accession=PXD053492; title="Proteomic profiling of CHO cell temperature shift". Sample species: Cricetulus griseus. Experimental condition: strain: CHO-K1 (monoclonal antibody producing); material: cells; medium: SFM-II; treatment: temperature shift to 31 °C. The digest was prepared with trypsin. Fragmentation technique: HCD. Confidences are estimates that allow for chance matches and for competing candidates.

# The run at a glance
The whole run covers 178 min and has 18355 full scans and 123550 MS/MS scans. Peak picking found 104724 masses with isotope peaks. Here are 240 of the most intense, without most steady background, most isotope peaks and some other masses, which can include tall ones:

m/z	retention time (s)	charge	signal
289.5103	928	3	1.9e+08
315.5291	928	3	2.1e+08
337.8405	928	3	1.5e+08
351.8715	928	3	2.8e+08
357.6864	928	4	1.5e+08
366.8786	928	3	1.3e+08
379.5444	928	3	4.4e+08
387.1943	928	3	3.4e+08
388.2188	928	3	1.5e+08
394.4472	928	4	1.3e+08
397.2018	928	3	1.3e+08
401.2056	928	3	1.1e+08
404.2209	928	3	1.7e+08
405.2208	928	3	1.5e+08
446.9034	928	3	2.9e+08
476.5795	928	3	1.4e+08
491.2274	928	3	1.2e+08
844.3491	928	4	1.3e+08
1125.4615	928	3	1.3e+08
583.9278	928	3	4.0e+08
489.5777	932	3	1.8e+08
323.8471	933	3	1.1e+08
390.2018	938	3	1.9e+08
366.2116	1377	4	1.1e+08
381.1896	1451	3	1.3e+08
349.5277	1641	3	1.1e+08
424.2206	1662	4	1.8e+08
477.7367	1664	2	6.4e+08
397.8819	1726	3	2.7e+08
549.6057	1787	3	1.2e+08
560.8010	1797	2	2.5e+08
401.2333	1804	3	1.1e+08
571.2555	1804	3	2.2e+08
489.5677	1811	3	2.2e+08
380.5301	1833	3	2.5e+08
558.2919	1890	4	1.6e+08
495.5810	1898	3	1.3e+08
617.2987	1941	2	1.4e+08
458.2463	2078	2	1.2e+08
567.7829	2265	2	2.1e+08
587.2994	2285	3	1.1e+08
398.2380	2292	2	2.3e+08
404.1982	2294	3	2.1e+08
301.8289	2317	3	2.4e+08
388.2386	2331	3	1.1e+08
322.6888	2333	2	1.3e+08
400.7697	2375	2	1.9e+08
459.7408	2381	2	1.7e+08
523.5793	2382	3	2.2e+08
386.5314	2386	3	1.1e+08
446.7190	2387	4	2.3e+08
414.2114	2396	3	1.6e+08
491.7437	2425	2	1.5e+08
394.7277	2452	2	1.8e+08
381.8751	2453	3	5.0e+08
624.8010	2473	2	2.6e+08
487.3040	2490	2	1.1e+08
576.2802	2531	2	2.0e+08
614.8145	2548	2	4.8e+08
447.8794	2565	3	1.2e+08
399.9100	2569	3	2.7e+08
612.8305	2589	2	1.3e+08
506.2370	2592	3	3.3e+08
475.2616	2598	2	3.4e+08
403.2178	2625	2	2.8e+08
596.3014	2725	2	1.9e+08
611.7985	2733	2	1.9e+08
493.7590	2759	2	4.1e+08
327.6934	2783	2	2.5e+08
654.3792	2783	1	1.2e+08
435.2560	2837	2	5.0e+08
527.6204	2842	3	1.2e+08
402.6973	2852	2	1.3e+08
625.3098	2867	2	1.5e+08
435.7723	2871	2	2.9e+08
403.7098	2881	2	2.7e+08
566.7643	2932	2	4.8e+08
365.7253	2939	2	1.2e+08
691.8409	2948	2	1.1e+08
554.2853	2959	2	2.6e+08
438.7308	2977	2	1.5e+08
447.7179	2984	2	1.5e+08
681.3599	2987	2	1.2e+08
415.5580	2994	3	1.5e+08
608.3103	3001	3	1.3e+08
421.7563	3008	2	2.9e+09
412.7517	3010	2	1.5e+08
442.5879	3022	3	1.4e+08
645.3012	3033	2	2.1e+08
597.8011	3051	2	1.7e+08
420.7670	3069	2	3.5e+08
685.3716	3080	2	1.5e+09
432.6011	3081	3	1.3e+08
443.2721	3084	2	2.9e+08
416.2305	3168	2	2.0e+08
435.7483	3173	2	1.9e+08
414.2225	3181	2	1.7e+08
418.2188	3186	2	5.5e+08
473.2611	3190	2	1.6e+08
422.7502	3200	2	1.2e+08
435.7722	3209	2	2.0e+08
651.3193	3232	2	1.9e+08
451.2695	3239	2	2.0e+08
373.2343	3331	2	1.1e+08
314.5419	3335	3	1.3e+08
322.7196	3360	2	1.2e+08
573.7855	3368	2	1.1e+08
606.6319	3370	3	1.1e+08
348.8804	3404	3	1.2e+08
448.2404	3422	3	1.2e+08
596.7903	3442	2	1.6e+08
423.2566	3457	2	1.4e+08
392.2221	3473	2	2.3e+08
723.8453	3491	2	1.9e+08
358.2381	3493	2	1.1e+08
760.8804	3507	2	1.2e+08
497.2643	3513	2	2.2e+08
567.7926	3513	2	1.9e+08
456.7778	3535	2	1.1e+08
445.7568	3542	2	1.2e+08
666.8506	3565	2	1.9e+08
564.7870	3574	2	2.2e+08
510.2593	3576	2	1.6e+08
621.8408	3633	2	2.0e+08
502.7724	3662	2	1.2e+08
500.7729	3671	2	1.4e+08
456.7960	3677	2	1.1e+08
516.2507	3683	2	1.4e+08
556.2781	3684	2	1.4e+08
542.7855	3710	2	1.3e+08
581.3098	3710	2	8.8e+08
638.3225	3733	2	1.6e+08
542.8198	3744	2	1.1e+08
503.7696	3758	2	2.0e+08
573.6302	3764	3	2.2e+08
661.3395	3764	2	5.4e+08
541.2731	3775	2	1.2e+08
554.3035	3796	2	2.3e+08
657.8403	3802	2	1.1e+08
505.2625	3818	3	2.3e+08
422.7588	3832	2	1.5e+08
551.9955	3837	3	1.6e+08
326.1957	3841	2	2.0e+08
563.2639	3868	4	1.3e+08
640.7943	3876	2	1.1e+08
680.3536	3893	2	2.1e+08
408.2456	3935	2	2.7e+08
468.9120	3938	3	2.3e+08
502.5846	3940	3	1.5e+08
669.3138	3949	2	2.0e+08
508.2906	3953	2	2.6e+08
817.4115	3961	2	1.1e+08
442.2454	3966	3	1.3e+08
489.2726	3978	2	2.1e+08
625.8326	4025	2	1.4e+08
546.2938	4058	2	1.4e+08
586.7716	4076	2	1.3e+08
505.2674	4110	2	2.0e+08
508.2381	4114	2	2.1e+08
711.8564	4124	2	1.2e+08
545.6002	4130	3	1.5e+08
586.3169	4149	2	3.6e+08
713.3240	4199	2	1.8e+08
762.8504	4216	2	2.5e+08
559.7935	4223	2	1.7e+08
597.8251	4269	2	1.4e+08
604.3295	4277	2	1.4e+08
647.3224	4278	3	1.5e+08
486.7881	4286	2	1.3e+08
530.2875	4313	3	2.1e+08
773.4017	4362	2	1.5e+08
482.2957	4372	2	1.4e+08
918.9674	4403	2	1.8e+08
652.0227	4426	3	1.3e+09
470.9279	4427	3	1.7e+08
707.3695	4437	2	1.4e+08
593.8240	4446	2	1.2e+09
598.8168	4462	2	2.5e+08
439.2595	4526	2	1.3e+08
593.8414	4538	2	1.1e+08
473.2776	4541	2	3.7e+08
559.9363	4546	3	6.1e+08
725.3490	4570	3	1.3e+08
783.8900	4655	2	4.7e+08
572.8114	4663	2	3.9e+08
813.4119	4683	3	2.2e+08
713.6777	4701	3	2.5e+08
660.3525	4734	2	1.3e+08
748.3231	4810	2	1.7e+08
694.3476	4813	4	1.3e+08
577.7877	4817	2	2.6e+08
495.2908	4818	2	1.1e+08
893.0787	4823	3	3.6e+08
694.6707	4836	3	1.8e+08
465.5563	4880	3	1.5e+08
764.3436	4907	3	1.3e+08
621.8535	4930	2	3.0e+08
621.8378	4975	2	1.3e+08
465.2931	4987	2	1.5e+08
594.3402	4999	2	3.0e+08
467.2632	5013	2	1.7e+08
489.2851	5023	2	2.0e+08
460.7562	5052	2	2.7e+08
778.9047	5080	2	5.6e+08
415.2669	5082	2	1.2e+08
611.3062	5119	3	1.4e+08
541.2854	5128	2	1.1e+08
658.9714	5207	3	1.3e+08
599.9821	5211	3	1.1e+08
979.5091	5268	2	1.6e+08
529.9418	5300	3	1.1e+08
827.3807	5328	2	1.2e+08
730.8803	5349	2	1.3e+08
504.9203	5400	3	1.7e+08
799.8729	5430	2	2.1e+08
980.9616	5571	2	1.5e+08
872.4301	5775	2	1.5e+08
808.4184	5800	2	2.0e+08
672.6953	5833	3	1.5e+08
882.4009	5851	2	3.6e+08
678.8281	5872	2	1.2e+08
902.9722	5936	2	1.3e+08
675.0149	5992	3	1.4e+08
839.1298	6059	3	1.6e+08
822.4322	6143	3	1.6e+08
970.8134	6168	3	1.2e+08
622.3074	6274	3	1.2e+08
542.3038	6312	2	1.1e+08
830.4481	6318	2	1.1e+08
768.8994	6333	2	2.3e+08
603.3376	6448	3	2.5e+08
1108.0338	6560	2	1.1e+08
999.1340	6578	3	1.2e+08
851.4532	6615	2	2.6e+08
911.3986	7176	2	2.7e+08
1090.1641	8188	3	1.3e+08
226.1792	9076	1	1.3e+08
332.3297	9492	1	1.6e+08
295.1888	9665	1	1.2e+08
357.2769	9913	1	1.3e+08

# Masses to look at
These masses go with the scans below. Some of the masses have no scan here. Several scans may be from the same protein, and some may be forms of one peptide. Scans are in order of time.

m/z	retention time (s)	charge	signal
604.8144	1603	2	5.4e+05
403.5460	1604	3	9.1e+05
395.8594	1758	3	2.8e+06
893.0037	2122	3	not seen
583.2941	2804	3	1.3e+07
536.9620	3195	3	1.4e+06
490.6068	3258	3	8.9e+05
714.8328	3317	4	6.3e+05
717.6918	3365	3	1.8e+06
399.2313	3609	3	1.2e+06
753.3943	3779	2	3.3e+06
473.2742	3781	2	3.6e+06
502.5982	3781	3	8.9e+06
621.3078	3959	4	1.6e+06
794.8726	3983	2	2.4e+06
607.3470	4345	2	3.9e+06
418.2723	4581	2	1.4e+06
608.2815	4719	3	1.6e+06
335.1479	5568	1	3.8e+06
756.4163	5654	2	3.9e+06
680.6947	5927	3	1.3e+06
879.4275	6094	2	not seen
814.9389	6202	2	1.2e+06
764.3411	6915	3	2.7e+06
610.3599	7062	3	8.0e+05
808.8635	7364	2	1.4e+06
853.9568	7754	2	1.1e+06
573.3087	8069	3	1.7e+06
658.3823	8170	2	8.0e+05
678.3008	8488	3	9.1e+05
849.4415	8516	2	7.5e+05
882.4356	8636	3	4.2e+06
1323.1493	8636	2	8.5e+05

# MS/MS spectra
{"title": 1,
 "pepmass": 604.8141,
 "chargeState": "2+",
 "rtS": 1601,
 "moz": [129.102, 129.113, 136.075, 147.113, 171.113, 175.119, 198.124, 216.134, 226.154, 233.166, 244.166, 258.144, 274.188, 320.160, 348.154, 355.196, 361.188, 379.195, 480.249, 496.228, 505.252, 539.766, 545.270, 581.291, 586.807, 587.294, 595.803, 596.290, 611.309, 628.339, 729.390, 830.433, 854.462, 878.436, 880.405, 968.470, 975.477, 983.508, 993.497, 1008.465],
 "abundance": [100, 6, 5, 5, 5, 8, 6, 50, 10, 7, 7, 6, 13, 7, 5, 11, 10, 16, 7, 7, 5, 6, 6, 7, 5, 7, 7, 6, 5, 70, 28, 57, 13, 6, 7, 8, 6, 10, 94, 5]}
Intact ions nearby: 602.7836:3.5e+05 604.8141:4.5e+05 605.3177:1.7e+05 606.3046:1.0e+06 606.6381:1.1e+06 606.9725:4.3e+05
Best candidate: SKYTTPAGEVR
Certainty: 0.99
Peak labels: imm(R) 129.113 | imm(Y) 136.075 | y1 175.119 | b2-H2O 198.124 | b2 216.134 | y2 274.188 | b3-H2O 361.188 | b3 379.195 | b4 480.249 | b5 581.291 | precursor-H2O++ 595.803 | y6-NH3 611.309 | y6 628.339 | y7 729.390 | y8 830.433 | y9-H2O 975.477 | y9 993.497

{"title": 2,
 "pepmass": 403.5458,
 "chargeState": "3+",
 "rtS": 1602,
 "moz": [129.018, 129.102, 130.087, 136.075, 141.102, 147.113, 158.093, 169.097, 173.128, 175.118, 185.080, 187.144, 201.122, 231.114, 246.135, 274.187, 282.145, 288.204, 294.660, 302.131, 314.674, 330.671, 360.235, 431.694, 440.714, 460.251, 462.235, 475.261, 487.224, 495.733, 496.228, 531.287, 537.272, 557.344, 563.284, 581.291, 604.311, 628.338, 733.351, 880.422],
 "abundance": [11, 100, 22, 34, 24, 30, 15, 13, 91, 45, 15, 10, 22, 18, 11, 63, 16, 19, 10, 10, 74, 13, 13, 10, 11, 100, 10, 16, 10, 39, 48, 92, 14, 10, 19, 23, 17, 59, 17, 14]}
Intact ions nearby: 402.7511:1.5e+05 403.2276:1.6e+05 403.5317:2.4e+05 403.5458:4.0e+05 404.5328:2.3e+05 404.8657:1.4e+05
The same neutral mass as scan 1, in a different charge state and at about the same time. Shared peaks include scan 1's b5, y1, y2 and y6.
Best candidate: SKYTTPAGEVR
Certainty: 0.98
Peak labels: imm(Y) 136.075 | internal PA-CO 141.102 | y1-NH3 158.093 | internal PA 169.097 | y1 175.118 | y2 274.187 | b5-H2O++ 282.145 | y6++ 314.674 | b6-H2O++ 330.671 | y4 460.251 | b4-H2O 462.235 | y5 531.287 | b5-H2O 563.284 | b5 581.291 | y6 628.338

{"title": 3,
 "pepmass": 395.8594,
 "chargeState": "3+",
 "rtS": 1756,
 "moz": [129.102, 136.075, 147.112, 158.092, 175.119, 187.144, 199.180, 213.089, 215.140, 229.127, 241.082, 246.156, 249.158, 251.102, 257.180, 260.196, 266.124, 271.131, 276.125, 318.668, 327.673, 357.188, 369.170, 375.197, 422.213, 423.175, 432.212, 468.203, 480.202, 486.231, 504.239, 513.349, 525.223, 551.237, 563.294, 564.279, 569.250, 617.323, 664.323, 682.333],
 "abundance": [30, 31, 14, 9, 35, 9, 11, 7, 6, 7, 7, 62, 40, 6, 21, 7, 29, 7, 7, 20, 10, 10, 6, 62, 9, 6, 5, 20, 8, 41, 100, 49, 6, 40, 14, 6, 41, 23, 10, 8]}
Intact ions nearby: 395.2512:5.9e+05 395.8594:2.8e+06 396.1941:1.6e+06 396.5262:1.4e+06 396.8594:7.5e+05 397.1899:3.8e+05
Best candidate: AGHMATLEEAR
Certainty: 0.99
Peak labels: y1-NH3 158.092 | y1 175.119 | internal TL-CO 187.144 | internal TL 215.140 | y2-NH3 229.127 | y2 246.156 | b3 266.124 | b6-H2O++ 276.125 | y3-H2O 357.188 | y3 375.197 | b5 468.203 | y4-H2O 486.231 | y4 504.239 | b6-H2O 551.237 | b6 569.250 | y5 617.323 | b7-H2O 664.323 | b7 682.333

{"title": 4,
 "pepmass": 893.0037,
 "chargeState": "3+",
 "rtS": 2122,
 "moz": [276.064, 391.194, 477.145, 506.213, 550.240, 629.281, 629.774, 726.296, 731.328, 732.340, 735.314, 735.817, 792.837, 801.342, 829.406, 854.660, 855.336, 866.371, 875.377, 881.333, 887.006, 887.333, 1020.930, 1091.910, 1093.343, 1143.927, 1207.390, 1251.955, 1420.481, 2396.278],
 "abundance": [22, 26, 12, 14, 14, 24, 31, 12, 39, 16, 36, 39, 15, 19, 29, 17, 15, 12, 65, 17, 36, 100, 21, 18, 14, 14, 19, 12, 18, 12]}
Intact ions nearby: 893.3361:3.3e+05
Best candidate: DC[Carbamidomethyl]NSC[Carbamidomethyl]GDHFN[Deamidated]PDGTSHGSPQDTDR
Certainty: 0.50
Other contenders: DC[Carbamidomethyl]NSC[Carbamidomethyl]GDHFNPDGTSHGSPQDTDR with an M+1 precursor 0.10; anything else 0.40
A deamidated peptide is hard to tell from a heavier isotope of the unmodified one.
Peak labels, taking the likeliest candidate: b2 276.064 | y3 391.194 | b4 477.145 | y4 506.213 | y10++ 550.240 | y12++ 629.281 | y6 731.328 | y14++ 735.314 | y14++ isotope 735.817 | y15++ 792.837 | y7-NH3 801.342 | y23+++ 854.660 | y16++ 866.371 | y8 875.377 | precursor-H2O+++ 887.006 | precursor-NH3+++ 887.333 | y19++ 1020.930 | y20-H2O++ 1091.910 | b9 1093.343 | b21++ 1143.927 | b23++ 1251.955 | b12 1420.481

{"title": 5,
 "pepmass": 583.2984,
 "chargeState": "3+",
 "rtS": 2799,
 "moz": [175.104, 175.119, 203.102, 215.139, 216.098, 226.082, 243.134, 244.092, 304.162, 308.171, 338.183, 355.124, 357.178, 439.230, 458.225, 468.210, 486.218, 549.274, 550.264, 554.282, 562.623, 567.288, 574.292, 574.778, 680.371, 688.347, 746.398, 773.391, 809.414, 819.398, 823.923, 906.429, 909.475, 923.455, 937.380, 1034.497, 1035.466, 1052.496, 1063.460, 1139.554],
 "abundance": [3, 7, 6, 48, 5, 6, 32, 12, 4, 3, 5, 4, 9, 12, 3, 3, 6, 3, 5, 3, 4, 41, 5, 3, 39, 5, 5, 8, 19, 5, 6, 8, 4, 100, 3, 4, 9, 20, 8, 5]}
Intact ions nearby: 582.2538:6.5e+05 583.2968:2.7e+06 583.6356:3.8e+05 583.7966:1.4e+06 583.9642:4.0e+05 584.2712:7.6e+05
Best candidate: TTGLHVTEYEDNLKK
Certainty: 0.90
Peak labels: a2 175.104 | b2 203.102 | y11++ 688.347 | y6 746.398 | y13++ 773.391 | y14++ 823.923 | y7 909.475 | y9 1139.554

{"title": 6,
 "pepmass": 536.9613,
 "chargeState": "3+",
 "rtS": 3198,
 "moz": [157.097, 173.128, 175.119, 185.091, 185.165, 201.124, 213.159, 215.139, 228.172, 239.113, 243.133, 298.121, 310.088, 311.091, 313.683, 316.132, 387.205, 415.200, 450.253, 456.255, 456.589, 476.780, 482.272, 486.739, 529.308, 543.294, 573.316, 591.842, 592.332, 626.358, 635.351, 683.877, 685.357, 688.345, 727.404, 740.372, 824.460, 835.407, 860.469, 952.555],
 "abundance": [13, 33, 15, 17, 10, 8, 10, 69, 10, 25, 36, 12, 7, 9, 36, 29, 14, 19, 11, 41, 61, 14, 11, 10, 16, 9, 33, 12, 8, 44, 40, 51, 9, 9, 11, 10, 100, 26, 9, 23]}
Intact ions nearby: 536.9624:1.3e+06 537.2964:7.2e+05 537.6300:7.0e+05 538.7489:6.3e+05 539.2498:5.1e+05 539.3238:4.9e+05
Best candidate: LEPSMVKPTPGVTPR
Certainty: 0.99
Peak labels: internal GV 157.097 | internal VT-CO 173.128 | y1 175.119 | internal PS 185.091 | internal VT 201.124 | a2 215.139 | internal VK 228.172 | b2 243.133 | internal PSM-H2O 298.121 | y6++ 313.683 | internal PSM 316.132 | internal PSMV 415.200 | y13+++ 456.255 | y13+++ isotope 456.589 | y9++ 476.780 | y5 529.308 | internal PSMVK 543.294 | y6 626.358 | y12++ 635.351 | y13++ 683.877 | y7 727.404 | y8 824.460 | y9 952.555

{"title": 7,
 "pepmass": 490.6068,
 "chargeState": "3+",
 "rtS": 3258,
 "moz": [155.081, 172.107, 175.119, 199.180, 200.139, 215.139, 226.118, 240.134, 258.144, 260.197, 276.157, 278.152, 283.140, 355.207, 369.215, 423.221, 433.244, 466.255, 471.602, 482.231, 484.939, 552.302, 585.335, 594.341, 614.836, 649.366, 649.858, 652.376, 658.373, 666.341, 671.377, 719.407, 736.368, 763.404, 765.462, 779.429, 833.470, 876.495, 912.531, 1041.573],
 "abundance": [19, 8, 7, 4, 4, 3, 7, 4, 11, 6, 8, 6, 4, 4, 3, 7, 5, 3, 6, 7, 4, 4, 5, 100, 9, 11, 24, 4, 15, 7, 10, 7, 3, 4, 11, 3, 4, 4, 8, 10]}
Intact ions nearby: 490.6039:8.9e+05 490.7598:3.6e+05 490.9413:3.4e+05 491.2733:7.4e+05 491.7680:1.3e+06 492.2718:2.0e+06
Best candidate: GPQPTRPTVLFEK
Certainty: 0.90
Peak labels: b2 155.081 | internal PQ 226.118 | y2-H2O 258.144 | y2 276.157 | b3 283.140 | internal PTR 355.207 | y3 423.221 | y12+++ 471.602 | precursor-NH3+++ 484.939 | y10-H2O++ 585.335 | y10++ 594.341 | y11-H2O++ 649.366 | y11-NH3++ 649.858 | internal PTRPTV 652.376 | y11++ 658.373 | y6-NH3 719.407 | y7 833.470

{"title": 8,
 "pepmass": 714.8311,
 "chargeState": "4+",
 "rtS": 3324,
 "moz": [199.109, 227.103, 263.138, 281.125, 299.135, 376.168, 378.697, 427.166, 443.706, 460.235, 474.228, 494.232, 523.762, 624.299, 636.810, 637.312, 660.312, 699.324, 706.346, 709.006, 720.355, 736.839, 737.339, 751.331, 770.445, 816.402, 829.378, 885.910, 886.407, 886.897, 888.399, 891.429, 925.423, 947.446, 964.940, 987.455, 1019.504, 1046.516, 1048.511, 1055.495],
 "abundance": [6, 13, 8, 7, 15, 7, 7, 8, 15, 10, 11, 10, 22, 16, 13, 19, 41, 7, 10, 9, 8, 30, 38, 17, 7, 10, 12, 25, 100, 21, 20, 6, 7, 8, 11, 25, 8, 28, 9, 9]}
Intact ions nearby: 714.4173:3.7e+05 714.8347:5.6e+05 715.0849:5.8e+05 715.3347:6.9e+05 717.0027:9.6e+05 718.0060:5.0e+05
Best candidate: no reliable match

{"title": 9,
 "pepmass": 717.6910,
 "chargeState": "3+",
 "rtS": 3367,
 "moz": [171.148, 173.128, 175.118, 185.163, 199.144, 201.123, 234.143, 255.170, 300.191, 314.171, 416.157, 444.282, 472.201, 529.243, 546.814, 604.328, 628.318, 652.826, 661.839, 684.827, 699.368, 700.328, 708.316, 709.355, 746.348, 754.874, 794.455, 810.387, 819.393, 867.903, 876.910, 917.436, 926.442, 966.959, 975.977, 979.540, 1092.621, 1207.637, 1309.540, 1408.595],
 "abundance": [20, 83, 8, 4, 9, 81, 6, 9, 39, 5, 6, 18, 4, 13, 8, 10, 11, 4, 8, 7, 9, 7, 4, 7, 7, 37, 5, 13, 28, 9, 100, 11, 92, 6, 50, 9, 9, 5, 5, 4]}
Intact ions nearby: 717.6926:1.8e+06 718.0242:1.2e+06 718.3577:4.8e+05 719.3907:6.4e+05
Best candidate: SLVVDEGEDDLGQGRHPLSK
Certainty: 0.99
Peak labels: internal VV-CO 171.148 | a2 173.128 | internal VV 199.144 | b2 201.123 | y2 234.143 | b3 300.191 | internal VVD 314.171 | y4 444.282 | y10++ 546.814 | y11++ 604.328 | y12++ 661.839 | y14++ 754.874 | y7 794.455 | y15-H2O++ 810.387 | y15++ 819.393 | y16-H2O++ 867.903 | y16++ 876.910 | y17-H2O++ 917.436 | y17++ 926.442 | y18++ 975.977 | y9 979.540 | y10 1092.621 | y11 1207.637

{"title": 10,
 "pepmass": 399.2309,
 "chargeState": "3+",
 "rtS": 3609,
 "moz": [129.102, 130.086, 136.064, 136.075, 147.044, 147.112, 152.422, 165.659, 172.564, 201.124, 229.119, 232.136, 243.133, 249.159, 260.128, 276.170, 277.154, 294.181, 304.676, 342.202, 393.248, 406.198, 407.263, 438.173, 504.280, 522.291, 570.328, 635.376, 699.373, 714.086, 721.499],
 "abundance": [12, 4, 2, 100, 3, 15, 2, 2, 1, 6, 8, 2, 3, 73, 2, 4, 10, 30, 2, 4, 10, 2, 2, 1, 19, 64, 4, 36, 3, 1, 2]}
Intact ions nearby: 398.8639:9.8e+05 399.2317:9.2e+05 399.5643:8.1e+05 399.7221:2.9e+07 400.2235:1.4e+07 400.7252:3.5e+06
Best candidate: no confident match

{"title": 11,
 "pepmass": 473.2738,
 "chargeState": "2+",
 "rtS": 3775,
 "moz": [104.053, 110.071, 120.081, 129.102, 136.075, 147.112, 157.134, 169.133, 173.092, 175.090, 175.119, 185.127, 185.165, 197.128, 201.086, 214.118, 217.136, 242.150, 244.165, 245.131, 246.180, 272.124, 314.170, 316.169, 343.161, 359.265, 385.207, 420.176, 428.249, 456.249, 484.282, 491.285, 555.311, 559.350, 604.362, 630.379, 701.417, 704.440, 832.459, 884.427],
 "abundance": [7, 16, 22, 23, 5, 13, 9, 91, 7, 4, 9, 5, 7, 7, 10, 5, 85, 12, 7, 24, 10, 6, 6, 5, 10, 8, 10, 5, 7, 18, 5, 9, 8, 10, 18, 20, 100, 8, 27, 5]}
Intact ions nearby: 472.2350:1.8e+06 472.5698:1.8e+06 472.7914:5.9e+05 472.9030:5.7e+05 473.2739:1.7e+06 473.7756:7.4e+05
Best candidate: LMAAAELVK
Certainty: 0.99
Peak labels: imm(M) 104.053 | y1-H2O 129.102 | y1 147.112 | internal AE-CO 173.092 | internal AE 201.086 | internal AAA 214.118 | a2 217.136 | b2 245.131 | y2 246.180 | internal AAE 272.124 | internal AEL 314.170 | b3 316.169 | internal AAAE 343.161 | y3 359.265 | internal AAEL 385.207 | y5 559.350 | y6 630.379 | y7 701.417 | y8 832.459

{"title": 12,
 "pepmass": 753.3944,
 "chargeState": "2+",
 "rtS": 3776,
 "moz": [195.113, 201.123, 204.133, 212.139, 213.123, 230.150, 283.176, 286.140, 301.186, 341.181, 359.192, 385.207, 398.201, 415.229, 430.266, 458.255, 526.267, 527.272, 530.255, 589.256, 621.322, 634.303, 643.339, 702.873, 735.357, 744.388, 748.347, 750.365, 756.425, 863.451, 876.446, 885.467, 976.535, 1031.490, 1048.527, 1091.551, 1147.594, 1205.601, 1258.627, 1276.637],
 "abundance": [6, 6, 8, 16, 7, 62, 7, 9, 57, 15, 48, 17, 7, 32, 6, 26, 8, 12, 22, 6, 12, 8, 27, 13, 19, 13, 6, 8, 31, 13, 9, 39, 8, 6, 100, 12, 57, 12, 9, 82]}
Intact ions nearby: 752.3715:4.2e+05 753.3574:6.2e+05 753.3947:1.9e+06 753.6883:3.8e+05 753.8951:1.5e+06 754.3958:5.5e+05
Best candidate: TKEVYELLDNPGK
Certainty: 0.99
Peak labels: y2 204.133 | b2-H2O 212.139 | b2-NH3 213.123 | b2 230.150 | y3-H2O 283.176 | y3 301.186 | b3-H2O 341.181 | b3 359.192 | y4-NH3 398.201 | y4 415.229 | a4 430.266 | b4 458.255 | y5 530.255 | b5 621.322 | y6 643.339 | y12++ 702.873 | precursor-H2O++ 744.388 | b6 750.365 | y7 756.425 | b7 863.451 | y8 885.467 | b8 976.535 | y9 1048.527 | b9 1091.551 | y10 1147.594 | b10 1205.601 | y11-H2O 1258.627 | y11 1276.637

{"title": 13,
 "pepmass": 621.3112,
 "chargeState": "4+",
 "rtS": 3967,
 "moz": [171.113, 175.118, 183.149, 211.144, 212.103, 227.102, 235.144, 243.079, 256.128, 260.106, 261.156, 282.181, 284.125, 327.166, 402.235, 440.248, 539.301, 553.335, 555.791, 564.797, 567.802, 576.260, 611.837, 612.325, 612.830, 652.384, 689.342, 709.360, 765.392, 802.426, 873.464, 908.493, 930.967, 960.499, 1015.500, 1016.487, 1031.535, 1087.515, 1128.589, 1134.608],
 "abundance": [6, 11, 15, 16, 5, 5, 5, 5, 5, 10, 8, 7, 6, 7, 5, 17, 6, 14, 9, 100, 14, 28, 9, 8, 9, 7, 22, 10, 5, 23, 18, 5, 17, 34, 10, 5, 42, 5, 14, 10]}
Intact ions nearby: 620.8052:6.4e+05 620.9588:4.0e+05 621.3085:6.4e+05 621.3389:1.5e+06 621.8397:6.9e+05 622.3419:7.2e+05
Best candidate: VAEGPPAPFQEQIVDHHVEGPTK
Certainty: 0.60
Other contenders: anything else 0.40
Peak labels: b2 171.113 | y4 402.235 | y6-H2O 612.325 | y19+++ 709.360 | y16++ 930.967
Looks chimeric with: LPASALLGEENK (2+, m/z 621.34): b2 211.144 | y2 261.156 | b3 282.181 | b5 440.248 | b6 553.335 | y5 576.260 | y6 689.342 | y7 802.426 | y8 873.464 | y9 960.499 | y10 1031.535 | y11 1128.589

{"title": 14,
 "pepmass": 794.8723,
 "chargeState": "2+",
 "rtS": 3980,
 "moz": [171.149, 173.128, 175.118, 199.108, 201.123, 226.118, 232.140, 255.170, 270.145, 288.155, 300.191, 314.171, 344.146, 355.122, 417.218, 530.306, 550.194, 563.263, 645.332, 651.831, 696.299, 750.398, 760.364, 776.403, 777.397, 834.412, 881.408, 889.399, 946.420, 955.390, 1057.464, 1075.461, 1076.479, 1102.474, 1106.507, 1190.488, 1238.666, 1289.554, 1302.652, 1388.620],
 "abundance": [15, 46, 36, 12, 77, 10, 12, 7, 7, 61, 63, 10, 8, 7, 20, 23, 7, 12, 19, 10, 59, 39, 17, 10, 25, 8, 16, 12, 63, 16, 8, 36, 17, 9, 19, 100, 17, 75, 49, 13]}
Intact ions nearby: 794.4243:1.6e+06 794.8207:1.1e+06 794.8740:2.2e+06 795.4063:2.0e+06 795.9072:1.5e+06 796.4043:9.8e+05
Relative to scan 9, this peptide measures about 562.32 Da lighter. The peaks in common include scan 9's b2 and b3. Moved by the same mass: that scan's y7 to 232.140 (y2 here), y9 to 417.218 (y4 here), y10 to 530.306 (y5 here), y11 to 645.332 (y6 here).
Best candidate: SLVVDEGEDDLGQGR
Certainty: 0.99
Peak labels: a2 173.128 | y1 175.118 | b2 201.123 | y2 232.140 | b3 300.191 | internal VVD 314.171 | internal VDE 344.146 | y4 417.218 | y5 530.306 | y6 645.332 | y7 760.364 | y8 889.399 | y9 946.420 | y10-H2O 1057.464 | y10 1075.461 | y11 1190.488 | y12 1289.554 | y13 1388.620

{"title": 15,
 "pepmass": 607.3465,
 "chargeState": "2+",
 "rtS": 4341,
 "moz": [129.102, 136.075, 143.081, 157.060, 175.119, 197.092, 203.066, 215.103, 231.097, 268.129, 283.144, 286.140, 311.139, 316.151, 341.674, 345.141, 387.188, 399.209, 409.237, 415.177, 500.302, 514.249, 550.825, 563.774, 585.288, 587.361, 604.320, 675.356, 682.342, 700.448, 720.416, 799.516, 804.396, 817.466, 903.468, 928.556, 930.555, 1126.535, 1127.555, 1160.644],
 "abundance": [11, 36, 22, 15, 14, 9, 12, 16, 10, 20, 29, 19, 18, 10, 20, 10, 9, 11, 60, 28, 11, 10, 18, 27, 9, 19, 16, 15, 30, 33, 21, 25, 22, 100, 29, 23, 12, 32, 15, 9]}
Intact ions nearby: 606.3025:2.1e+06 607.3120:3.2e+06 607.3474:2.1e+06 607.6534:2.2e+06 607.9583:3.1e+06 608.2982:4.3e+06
Best candidate: [Acetyl]-ATAEVLNIGRK
Certainty: 0.99
Peak labels: y1-H2O 129.102 | b2-H2O 197.092 | b2 215.103 | b3-H2O 268.129 | b3 286.140 | a4 387.188 | b4 415.177 | y9++ 500.302 | b5 514.249 | y10++ 550.825 | y5 587.361 | y6 700.448 | y7 799.516 | y8 928.556
Looks chimeric with: AASDIAMTELPPTHPIR (3+, m/z 607.32): b2 143.081 | y1 175.119 | b4 345.141 | y6 720.416 | y7 817.466 | y8 930.555 | y10 1160.644

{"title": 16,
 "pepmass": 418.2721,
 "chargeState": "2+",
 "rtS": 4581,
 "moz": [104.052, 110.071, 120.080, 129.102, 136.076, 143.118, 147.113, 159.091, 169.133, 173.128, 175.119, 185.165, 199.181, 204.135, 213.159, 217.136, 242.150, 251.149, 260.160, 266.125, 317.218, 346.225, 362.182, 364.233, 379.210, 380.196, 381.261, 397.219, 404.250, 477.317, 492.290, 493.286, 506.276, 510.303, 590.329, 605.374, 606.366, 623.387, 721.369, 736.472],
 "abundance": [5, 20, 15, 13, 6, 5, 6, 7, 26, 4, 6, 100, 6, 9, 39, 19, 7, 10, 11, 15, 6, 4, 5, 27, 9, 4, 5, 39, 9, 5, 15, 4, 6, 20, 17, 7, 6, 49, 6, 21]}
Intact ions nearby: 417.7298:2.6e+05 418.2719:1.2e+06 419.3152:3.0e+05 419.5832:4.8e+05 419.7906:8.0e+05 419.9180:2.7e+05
Best candidate: VLLLHQL
Certainty: 0.50
Other contenders: VILIHQI 0.50
Leucine and isoleucine cannot be told apart here.
Peak labels, taking the likeliest candidate: imm(H) 110.071 | a2 185.165 | b2 213.159 | y2-H2O 242.150 | internal LH 251.149 | y2 260.160 | internal HQ 266.125 | internal LLH 364.233 | y3-H2O 379.210 | y3-NH3 380.196 | y3 397.219 | internal LLLH 477.317 | y4-H2O 492.290 | y4 510.303 | y5-NH3 606.366 | y5 623.387 | y6 736.472

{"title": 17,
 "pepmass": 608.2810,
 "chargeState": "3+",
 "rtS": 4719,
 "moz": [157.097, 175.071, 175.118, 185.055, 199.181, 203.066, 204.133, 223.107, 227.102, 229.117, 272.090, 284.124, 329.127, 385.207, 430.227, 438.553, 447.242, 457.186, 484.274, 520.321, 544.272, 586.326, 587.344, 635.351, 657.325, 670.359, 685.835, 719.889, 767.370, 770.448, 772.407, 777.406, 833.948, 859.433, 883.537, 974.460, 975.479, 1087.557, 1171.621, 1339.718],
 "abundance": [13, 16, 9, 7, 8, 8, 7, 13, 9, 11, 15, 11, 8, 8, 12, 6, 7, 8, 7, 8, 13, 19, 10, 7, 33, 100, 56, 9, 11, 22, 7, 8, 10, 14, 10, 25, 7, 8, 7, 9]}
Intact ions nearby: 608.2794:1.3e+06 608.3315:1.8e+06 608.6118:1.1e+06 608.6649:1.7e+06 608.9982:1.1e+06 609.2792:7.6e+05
Best candidate: DSSYGPEIDSHDFVVR
Certainty: 0.99
Peak labels: a2 175.071 | y1 175.118 | b2-H2O 185.055 | b2 203.066 | internal PE 227.102 | internal ID 229.117 | b3-H2O 272.090 | internal GPE 284.124 | y7++ 430.227 | y4 520.321 | y9++ 544.272 | y5 635.351 | y11++ 657.325 | y12++ 685.835 | y13++ 767.370 | y6 772.407 | y7 859.433 | y8 974.460 | y9 1087.557
Looks chimeric with: GVLDVPAC[Carbamidomethyl]QIAIRPEGK (3+, m/z 608.33): b2 157.097 | y2 204.133 | b4 385.207 | b5 484.274 | y5 586.326 | y7 770.448 | y8 883.537 | y10 1171.621 | y12 1339.718

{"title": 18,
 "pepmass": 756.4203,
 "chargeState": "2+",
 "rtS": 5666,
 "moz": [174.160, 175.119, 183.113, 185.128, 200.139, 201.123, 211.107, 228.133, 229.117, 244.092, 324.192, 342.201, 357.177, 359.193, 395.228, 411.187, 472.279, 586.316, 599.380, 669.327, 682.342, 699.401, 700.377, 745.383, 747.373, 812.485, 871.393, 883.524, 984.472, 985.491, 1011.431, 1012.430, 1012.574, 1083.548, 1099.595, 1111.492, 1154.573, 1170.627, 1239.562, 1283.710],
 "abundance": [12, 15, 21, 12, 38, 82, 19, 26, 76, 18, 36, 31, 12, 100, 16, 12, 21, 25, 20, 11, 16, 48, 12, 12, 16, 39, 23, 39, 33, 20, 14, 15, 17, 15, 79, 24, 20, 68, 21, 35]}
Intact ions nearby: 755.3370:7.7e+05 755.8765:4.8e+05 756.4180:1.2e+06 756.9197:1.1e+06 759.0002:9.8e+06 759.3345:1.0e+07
Best candidate: EVLASEAILNIPDK
Certainty: 0.99
Peak labels: internal LA 185.128 | internal LN-CO 200.139 | a2 201.123 | b2-H2O 211.107 | internal LN 228.133 | b2 229.117 | b3-H2O 324.192 | b3 342.201 | y3 359.193 | b4-H2O 395.228 | y4 472.279 | y5 586.316 | b7-H2O 682.342 | y6 699.401 | y7 812.485 | y8 883.524 | y9 1012.574 | y10 1099.595 | y11 1170.627 | y12 1283.710

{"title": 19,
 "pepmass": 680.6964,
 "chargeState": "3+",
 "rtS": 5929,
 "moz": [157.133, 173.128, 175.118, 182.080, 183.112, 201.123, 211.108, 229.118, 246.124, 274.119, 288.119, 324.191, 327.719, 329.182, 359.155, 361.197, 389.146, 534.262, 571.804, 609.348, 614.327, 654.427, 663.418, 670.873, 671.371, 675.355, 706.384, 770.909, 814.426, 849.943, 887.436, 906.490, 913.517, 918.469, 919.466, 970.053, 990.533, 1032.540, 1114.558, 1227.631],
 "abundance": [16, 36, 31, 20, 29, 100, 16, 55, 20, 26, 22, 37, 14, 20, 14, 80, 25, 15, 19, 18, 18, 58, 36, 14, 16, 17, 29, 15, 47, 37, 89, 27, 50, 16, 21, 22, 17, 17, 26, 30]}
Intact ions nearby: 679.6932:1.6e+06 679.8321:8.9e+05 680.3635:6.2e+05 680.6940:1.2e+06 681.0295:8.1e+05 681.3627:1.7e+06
Relative to scan 18, the neutral mass is about 528.24 Da heavier. Shared peaks include scan 18's b2. Moved by the same mass: that scan's y3 to 887.436 (y7 here), y5 to 1114.558 (y9 here), y6 to 1227.631 (y10 here).
Best candidate: EVLASEAILNIPDKADWR
Certainty: 0.99
Peak labels: y1 175.118 | a2 201.123 | b2-H2O 211.108 | b2 229.118 | internal ASE 288.119 | b3-H2O 324.191 | y5-H2O++ 329.182 | internal ASEA 359.155 | y2 361.197 | y10++ 614.327 | y11++ 670.873 | y11++ isotope 671.371 | y5 675.355 | y12++ 706.384 | y13++ 770.909 | y14++ 814.426 | y15++ 849.943 | y7 887.436 | y16++ 906.490 | y9 1114.558 | y10 1227.631

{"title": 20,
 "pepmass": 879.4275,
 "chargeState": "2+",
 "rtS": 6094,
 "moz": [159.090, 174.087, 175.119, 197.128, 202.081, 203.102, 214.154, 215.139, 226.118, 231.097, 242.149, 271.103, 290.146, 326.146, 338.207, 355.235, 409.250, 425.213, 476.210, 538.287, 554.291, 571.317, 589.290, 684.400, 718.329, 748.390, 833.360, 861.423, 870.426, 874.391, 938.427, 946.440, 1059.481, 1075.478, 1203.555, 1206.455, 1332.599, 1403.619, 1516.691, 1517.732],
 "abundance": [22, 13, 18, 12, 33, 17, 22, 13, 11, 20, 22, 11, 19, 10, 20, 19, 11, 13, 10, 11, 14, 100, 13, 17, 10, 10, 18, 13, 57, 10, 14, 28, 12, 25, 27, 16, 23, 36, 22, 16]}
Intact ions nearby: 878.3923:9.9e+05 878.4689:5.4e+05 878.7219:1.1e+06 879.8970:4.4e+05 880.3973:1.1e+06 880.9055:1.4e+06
Best candidate: QLLAEQELDELADDR
Certainty: 0.99
Peak labels: y1 175.119 | a2 214.154 | b2 242.149 | y2 290.146 | b3-NH3 338.207 | b3 355.235 | b4-NH3 409.250 | y4 476.210 | b5-NH3 538.287 | y5 589.290 | y6 718.329 | y7 833.360 | precursor-H2O++ 870.426 | y8 946.440 | y9 1075.478 | y10 1203.555 | y11 1332.599 | y12 1403.619 | y13 1516.691

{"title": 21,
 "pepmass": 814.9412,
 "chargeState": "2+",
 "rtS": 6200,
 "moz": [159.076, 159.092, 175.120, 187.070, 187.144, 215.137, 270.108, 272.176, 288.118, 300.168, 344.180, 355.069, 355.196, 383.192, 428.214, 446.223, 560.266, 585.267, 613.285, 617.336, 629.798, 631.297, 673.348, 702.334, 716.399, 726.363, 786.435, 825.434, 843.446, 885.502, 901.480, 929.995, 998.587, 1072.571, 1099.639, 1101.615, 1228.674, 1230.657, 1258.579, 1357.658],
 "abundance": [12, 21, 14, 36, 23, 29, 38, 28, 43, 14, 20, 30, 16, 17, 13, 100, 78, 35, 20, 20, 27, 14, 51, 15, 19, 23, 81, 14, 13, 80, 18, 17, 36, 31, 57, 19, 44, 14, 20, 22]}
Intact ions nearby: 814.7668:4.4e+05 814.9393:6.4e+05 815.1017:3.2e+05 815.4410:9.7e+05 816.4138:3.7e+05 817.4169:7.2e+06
Best candidate: GETLETLVLLNPSDK
Certainty: 0.99
Peak labels: a2 159.076 | b2 187.070 | internal TL-CO 187.144 | internal TL 215.137 | b3-H2O 270.108 | b3 288.118 | internal ETL 344.180 | b4-H2O 383.192 | y4-H2O 428.214 | y4 446.223 | y5 560.266 | b6-H2O 613.285 | b6 631.297 | y6 673.348 | b7-H2O 726.363 | y7 786.435 | b8-H2O 825.434 | b8 843.446 | y8 885.502 | y9 998.587 | y10 1099.639 | y11 1228.674

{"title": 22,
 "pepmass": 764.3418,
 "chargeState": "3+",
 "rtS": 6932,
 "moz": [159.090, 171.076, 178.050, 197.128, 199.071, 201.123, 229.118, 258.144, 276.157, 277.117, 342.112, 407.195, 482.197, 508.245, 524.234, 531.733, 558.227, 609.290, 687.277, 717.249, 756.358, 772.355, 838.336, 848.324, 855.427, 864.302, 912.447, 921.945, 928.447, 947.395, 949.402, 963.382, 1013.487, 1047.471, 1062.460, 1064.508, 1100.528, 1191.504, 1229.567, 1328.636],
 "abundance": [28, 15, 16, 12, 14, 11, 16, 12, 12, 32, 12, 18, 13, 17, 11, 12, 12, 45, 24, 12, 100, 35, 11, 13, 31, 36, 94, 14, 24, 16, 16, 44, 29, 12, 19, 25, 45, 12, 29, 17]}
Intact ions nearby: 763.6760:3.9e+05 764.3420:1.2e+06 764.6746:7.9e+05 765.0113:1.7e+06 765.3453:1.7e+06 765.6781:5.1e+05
Best candidate: no confident match

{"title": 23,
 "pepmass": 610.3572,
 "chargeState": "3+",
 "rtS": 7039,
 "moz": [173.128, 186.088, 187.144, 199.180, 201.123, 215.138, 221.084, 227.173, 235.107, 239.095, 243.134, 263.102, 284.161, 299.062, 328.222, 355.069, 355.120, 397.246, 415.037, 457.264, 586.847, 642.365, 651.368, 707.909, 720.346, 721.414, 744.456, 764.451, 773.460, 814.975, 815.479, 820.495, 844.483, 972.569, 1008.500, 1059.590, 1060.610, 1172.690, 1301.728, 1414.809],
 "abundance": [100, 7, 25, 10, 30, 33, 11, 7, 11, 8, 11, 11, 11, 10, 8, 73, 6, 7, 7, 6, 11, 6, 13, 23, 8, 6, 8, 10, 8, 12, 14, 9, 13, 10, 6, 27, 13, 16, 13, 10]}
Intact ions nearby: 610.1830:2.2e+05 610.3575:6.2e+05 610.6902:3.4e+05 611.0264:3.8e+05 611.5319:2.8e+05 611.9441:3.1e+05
Best candidate: SLTLLEISDLNELLKK
Certainty: 0.99
Peak labels: a2 173.128 | internal LT-CO 187.144 | internal LL-CO 199.180 | b2 201.123 | internal LT 215.138 | internal LL 227.173 | internal LE 243.134 | b3-H2O 284.161 | internal LTL 328.222 | b4-H2O 397.246 | internal TLLE 457.264 | y10++ 586.847 | y11-H2O++ 642.365 | y11++ 651.368 | y12++ 707.909 | y6 744.456 | y13++ 764.451 | y14++ 814.975 | y14++ isotope 815.479 | y8 972.569 | y10 1172.690 | y11 1301.728 | y12 1414.809

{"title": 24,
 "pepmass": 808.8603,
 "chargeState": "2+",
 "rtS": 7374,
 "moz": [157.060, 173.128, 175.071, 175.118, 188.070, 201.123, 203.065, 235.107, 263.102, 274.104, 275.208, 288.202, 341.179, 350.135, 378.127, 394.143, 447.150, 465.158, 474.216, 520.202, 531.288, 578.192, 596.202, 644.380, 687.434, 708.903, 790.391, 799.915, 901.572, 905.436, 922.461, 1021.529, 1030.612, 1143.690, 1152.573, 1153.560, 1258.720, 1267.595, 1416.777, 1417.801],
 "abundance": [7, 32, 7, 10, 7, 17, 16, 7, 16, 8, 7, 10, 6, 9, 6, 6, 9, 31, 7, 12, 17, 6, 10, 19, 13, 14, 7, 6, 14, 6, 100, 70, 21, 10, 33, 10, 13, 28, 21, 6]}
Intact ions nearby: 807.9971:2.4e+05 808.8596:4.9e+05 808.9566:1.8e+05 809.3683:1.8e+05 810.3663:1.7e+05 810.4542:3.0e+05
Best candidate: SDFDMVDYLNELR
Certainty: 0.99
Peak labels: a2 175.071 | y1 175.118 | b2 203.065 | internal DF-CO 235.107 | internal DF 263.102 | y2 288.202 | b3 350.135 | internal DFD 378.127 | internal FDM 394.143 | b4-H2O 447.150 | b4 465.158 | y4 531.288 | b5-H2O 578.192 | b5 596.202 | y5 644.380 | y7-NH3 905.436 | y7 922.461 | y8 1021.529 | y9 1152.573 | y10 1267.595

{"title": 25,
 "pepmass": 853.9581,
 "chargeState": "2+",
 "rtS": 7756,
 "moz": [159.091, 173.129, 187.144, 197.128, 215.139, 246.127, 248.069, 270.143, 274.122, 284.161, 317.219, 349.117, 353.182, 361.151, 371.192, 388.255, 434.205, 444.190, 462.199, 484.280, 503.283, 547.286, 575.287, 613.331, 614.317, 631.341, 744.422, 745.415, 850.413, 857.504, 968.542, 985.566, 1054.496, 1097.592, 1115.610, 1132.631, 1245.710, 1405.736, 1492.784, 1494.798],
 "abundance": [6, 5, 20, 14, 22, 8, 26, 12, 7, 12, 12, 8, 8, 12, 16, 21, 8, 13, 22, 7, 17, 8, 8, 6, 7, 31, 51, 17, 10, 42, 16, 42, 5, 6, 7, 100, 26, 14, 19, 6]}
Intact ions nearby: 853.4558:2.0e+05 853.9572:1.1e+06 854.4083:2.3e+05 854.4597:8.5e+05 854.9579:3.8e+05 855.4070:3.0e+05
Best candidate: ITSC[Carbamidomethyl]IFQLLQDAGIK
Certainty: 0.99
Peak labels: a2 187.144 | b2-H2O 197.128 | b2 215.139 | internal C[Carbamidomethyl]I-CO 246.127 | internal SC[Carbamidomethyl] 248.069 | internal C[Carbamidomethyl]I 274.122 | b3-H2O 284.161 | y3 317.219 | internal TSC[Carbamidomethyl] 349.117 | internal SC[Carbamidomethyl]I 361.151 | y4 388.255 | a4 434.205 | b4-H2O 444.190 | b4 462.199 | y9-H2O++ 484.280 | y5 503.283 | a5 547.286 | b5 575.287 | y6-H2O 613.331 | y6-NH3 614.317 | y6 631.341 | y7 744.422 | b7 850.413 | y8 857.504 | y9-NH3 968.542 | y9 985.566 | y10-NH3 1115.610 | y10 1132.631 | y11 1245.710 | y12 1405.736 | y13 1492.784

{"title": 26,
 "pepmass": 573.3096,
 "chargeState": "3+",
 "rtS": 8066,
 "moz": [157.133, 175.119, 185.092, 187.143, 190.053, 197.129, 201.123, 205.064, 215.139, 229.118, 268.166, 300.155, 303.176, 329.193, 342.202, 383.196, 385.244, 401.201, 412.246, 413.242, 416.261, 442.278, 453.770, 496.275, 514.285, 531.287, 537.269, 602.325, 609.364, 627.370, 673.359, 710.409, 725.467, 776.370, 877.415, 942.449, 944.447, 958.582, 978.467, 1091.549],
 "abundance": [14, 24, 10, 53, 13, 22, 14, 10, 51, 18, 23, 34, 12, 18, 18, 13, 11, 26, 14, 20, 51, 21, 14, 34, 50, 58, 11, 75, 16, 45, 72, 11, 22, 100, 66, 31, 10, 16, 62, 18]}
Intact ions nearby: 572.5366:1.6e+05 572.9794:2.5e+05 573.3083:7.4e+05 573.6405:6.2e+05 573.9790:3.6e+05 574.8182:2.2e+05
Best candidate: no peptide assigned

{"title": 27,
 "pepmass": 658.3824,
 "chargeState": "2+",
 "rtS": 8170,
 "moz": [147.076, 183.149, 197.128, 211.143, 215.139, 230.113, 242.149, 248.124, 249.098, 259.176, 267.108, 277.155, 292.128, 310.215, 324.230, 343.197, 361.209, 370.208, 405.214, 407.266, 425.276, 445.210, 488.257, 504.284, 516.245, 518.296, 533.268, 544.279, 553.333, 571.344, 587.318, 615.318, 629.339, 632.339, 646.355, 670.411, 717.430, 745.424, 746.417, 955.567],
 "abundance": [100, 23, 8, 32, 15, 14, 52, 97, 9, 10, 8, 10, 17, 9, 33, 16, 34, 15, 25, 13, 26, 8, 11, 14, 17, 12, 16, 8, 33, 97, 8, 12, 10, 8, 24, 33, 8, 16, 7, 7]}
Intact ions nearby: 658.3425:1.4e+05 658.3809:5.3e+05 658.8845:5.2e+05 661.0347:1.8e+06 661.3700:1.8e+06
Best candidate: GALQYLVPILTQ
Certainty: 0.99
Peak labels: y1 147.076 | internal PI-CO 183.149 | internal VP 197.128 | internal PI 211.143 | internal LT 215.139 | y2-H2O 230.113 | b3 242.149 | y2 248.124 | internal YL 277.155 | internal QY 292.128 | internal LVP 310.215 | internal PIL 324.230 | y3-H2O 343.197 | y3 361.209 | b4 370.208 | internal LQY 405.214 | internal PILT 425.276 | internal QYLV 504.284 | b5-NH3 516.245 | internal LQYL 518.296 | b5 533.268 | y5-H2O 553.333 | y5 571.344 | b6 646.355 | y6 670.411 | a7 717.430 | b7 745.424 | b9 955.567

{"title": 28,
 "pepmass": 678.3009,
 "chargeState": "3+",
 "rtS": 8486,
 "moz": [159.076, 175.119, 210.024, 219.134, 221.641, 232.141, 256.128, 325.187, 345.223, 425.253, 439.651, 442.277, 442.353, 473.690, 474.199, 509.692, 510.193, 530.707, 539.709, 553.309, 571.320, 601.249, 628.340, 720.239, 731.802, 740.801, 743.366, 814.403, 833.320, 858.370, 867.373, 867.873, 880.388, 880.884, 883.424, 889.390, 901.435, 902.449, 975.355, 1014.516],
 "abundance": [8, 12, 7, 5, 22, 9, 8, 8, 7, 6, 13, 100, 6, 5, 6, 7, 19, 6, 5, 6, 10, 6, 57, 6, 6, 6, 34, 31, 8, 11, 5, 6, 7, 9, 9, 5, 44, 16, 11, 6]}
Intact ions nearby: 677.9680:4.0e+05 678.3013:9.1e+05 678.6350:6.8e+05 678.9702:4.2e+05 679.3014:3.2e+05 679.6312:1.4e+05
Best candidate: ASVVSEEEQDEEEEAVPR with an M+1 precursor
Certainty: 0.45
Other contenders: anything else 0.55
Peak labels: b2 159.076 | y1 175.119 | y4++ 221.641 | y4-NH3 425.253 | y4 442.277 | y5-H2O 553.309 | y5 571.320

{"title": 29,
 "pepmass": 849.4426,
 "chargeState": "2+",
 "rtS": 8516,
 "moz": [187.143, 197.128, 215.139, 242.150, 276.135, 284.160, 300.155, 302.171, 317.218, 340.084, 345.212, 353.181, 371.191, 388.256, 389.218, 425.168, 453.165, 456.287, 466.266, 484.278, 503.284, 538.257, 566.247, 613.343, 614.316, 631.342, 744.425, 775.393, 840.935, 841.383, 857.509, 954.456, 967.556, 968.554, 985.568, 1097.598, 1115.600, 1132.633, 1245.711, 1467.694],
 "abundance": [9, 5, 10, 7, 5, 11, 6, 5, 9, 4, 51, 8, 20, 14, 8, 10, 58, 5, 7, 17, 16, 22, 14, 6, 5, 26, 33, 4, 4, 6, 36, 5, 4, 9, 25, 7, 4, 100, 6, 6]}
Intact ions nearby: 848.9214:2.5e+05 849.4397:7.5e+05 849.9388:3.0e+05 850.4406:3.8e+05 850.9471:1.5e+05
Against scan 25, the neutral mass is about 9.03 Da lighter. The peaks in common include that scan's y4, y5, y6, y7, y8, y9, y10 and y11. Shifted by that mass: that scan's b4 to 453.165, b5 to 566.247, b7 to 841.383.
Best candidate: ITSC[Trioxidation]IFQLLQDAGIK
Certainty: 0.90
Peak labels: a2 187.143 | b2-H2O 197.128 | b2 215.139 | internal QL 242.150 | internal FQ 276.135 | b3-H2O 284.160 | b3 302.171 | y3 317.218 | internal TSC[Trioxidation] 340.084 | y4 388.256 | internal IFQ 389.218 | a4 425.168 | b4 453.165 | y9-H2O++ 484.278 | y5 503.284 | a5 538.257 | b5 566.247 | y6-NH3 614.316 | y6 631.342 | y7 744.425 | precursor-NH3++ 840.935 | b7 841.383 | y8 857.509 | b8 954.456 | y9-H2O 967.556 | y9-NH3 968.554 | y9 985.568 | y10-NH3 1115.600 | y10 1132.633 | y11 1245.711

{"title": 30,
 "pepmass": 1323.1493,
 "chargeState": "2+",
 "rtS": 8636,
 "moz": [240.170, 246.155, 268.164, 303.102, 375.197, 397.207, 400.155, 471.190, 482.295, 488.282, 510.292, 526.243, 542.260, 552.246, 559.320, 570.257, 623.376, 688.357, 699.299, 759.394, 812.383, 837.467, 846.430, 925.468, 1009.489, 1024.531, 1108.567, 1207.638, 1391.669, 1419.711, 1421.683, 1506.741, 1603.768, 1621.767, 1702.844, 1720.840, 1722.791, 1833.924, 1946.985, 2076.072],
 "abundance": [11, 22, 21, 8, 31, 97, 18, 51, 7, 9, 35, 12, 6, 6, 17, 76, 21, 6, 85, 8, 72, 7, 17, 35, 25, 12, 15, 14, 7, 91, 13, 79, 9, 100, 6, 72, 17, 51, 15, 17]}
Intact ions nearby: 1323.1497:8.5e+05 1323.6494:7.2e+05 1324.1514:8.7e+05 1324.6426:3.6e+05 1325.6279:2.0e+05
Best candidate: [Acetyl]-MEPAVEILVDSPDVVYSAEAIEAR
Certainty: 0.99
Peak labels: y2 246.155 | internal PAV 268.164 | b2 303.102 | y3 375.197 | internal EPAV 397.207 | b3 400.155 | b4 471.190 | y4 488.282 | internal PAVEI 510.292 | a5 542.260 | b5-H2O 552.246 | y5 559.320 | b5 570.257 | internal PAVEIL 623.376 | y6 688.357 | b6 699.299 | y7 759.394 | b7 812.383 | y8 846.430 | b8 925.468 | y9 1009.489 | b9 1024.531 | y10 1108.567 | y11 1207.638 | y13 1419.711 | y14 1506.741 | y15-H2O 1603.768 | y15 1621.767 | y16-H2O 1702.844 | y16 1720.840 | y17 1833.924 | y18 1946.985 | y19 2076.072

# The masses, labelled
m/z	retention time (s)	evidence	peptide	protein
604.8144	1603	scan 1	SKYTTPAGEVR	Importin subunit beta-1 (A0A061HXH9)
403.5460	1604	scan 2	SKYTTPAGEVR	Importin subunit beta-1 (A0A061HXH9)
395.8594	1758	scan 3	AGHMATLEEAR	Importin subunit beta-1 (A0A061HXH9)
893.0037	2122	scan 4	DC[Carbamidomethyl]NSC[Carbamidomethyl]GDHFN[Deamidated]PDGTSHGSPQDTDR (uncertain)	Ccs, if the peptide is right
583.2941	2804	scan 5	TTGLHVTEYEDNLKK	Etfdh
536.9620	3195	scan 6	LEPSMVKPTPGVTPR	Cdca8
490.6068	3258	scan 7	GPQPTRPTVLFEK	Microtubule-associated protein 1S (A0A061IMC6)
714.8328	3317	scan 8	unassigned	-
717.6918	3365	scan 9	SLVVDEGEDDLGQGRHPLSK	Ccs
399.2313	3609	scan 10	unassigned	-
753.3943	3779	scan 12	TKEVYELLDNPGK	PAICS
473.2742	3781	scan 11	LMAAAELVK	Cwf19l1
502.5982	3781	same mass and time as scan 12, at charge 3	TKEVYELLDNPGK	PAICS
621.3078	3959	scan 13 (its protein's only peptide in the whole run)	VAEGPPAPFQEQIVDHHVEGPTK (uncertain)	Dph7, if the peptide is right (rests on one peptide)
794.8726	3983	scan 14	SLVVDEGEDDLGQGR	Ccs
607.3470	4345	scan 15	[Acetyl]-ATAEVLNIGRK	PAICS
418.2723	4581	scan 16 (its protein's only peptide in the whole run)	VLLLHQL (I or L uncertain)	Pp2d1 (rests on one peptide)
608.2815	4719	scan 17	DSSYGPEIDSHDFVVR	CMP-N-acetylneuraminate-beta-galactosamide-alpha-2,3-sialyltransferase 1 (A0A9J7GNI7)
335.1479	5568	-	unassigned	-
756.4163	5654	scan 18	EVLASEAILNIPDK	Cwf19l1
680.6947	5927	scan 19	EVLASEAILNIPDKADWR	Cwf19l1
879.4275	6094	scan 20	QLLAEQELDELADDR	Stx16
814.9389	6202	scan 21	GETLETLVLLNPSDK	Microtubule-associated protein 1S (A0A061IMC6)
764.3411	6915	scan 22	unassigned	-
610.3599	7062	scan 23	SLTLLEISDLNELLKK	Glucagon receptor (A0A061HWS1)
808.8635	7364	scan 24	SDFDMVDYLNELR	Importin subunit beta-1 (A0A061HXH9)
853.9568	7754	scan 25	ITSC[Carbamidomethyl]IFQLLQDAGIK	PAICS
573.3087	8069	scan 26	unassigned	-
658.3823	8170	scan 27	GALQYLVPILTQ	Importin subunit beta-1 (A0A061HXH9)
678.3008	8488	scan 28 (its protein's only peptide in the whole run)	ASVVSEEEQDEEEEAVPR with an M+1 precursor (only a guess)	Cdca7l, if the peptide is right (rests on one peptide)
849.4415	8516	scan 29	ITSC[Trioxidation]IFQLLQDAGIK	PAICS
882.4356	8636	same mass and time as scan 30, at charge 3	[Acetyl]-MEPAVEILVDSPDVVYSAEAIEAR	Isyna1
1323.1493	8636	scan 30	[Acetyl]-MEPAVEILVDSPDVVYSAEAIEAR	Isyna1

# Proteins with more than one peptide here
- Scans 1, 2, 3, 24 and 27: 4 peptides of Importin subunit beta-1 (H671_7g18578, A0A061HXH9). These scans cover residues 132-142, 629-639, 1066-1077 and 1499-1511 of its 1580 residues.
- Scans 7 and 21: 2 peptides of Microtubule-associated protein 1S (H671_1g2639, A0A061IMC6). These scans cover residues 102-116 and 386-398 of its 996 residues.
- Scans 9 and 14: 2 peptides of Copper chaperone for superoxide dismutase (Ccs, G3I4K4). These scans cover residues 197-216 of its 274 residues. Scan 4 may belong here too.
- Scans 11, 18 and 19: 3 peptides of CWF19-like protein 1 (Cwf19l1, A0A061IHC6). These scans cover residues 248-256 and 491-508 of its 537 residues.
- Scans 12, 15, 25 and 29: 3 peptides of Bifunctional phosphoribosylaminoimidazole carboxylase/phosphoribosylaminoimidazole succinocarboxamide synthetase (PAICS, M1RNR0). These scans cover residues 2-12, 18-30 and 60-74 of its 425 residues.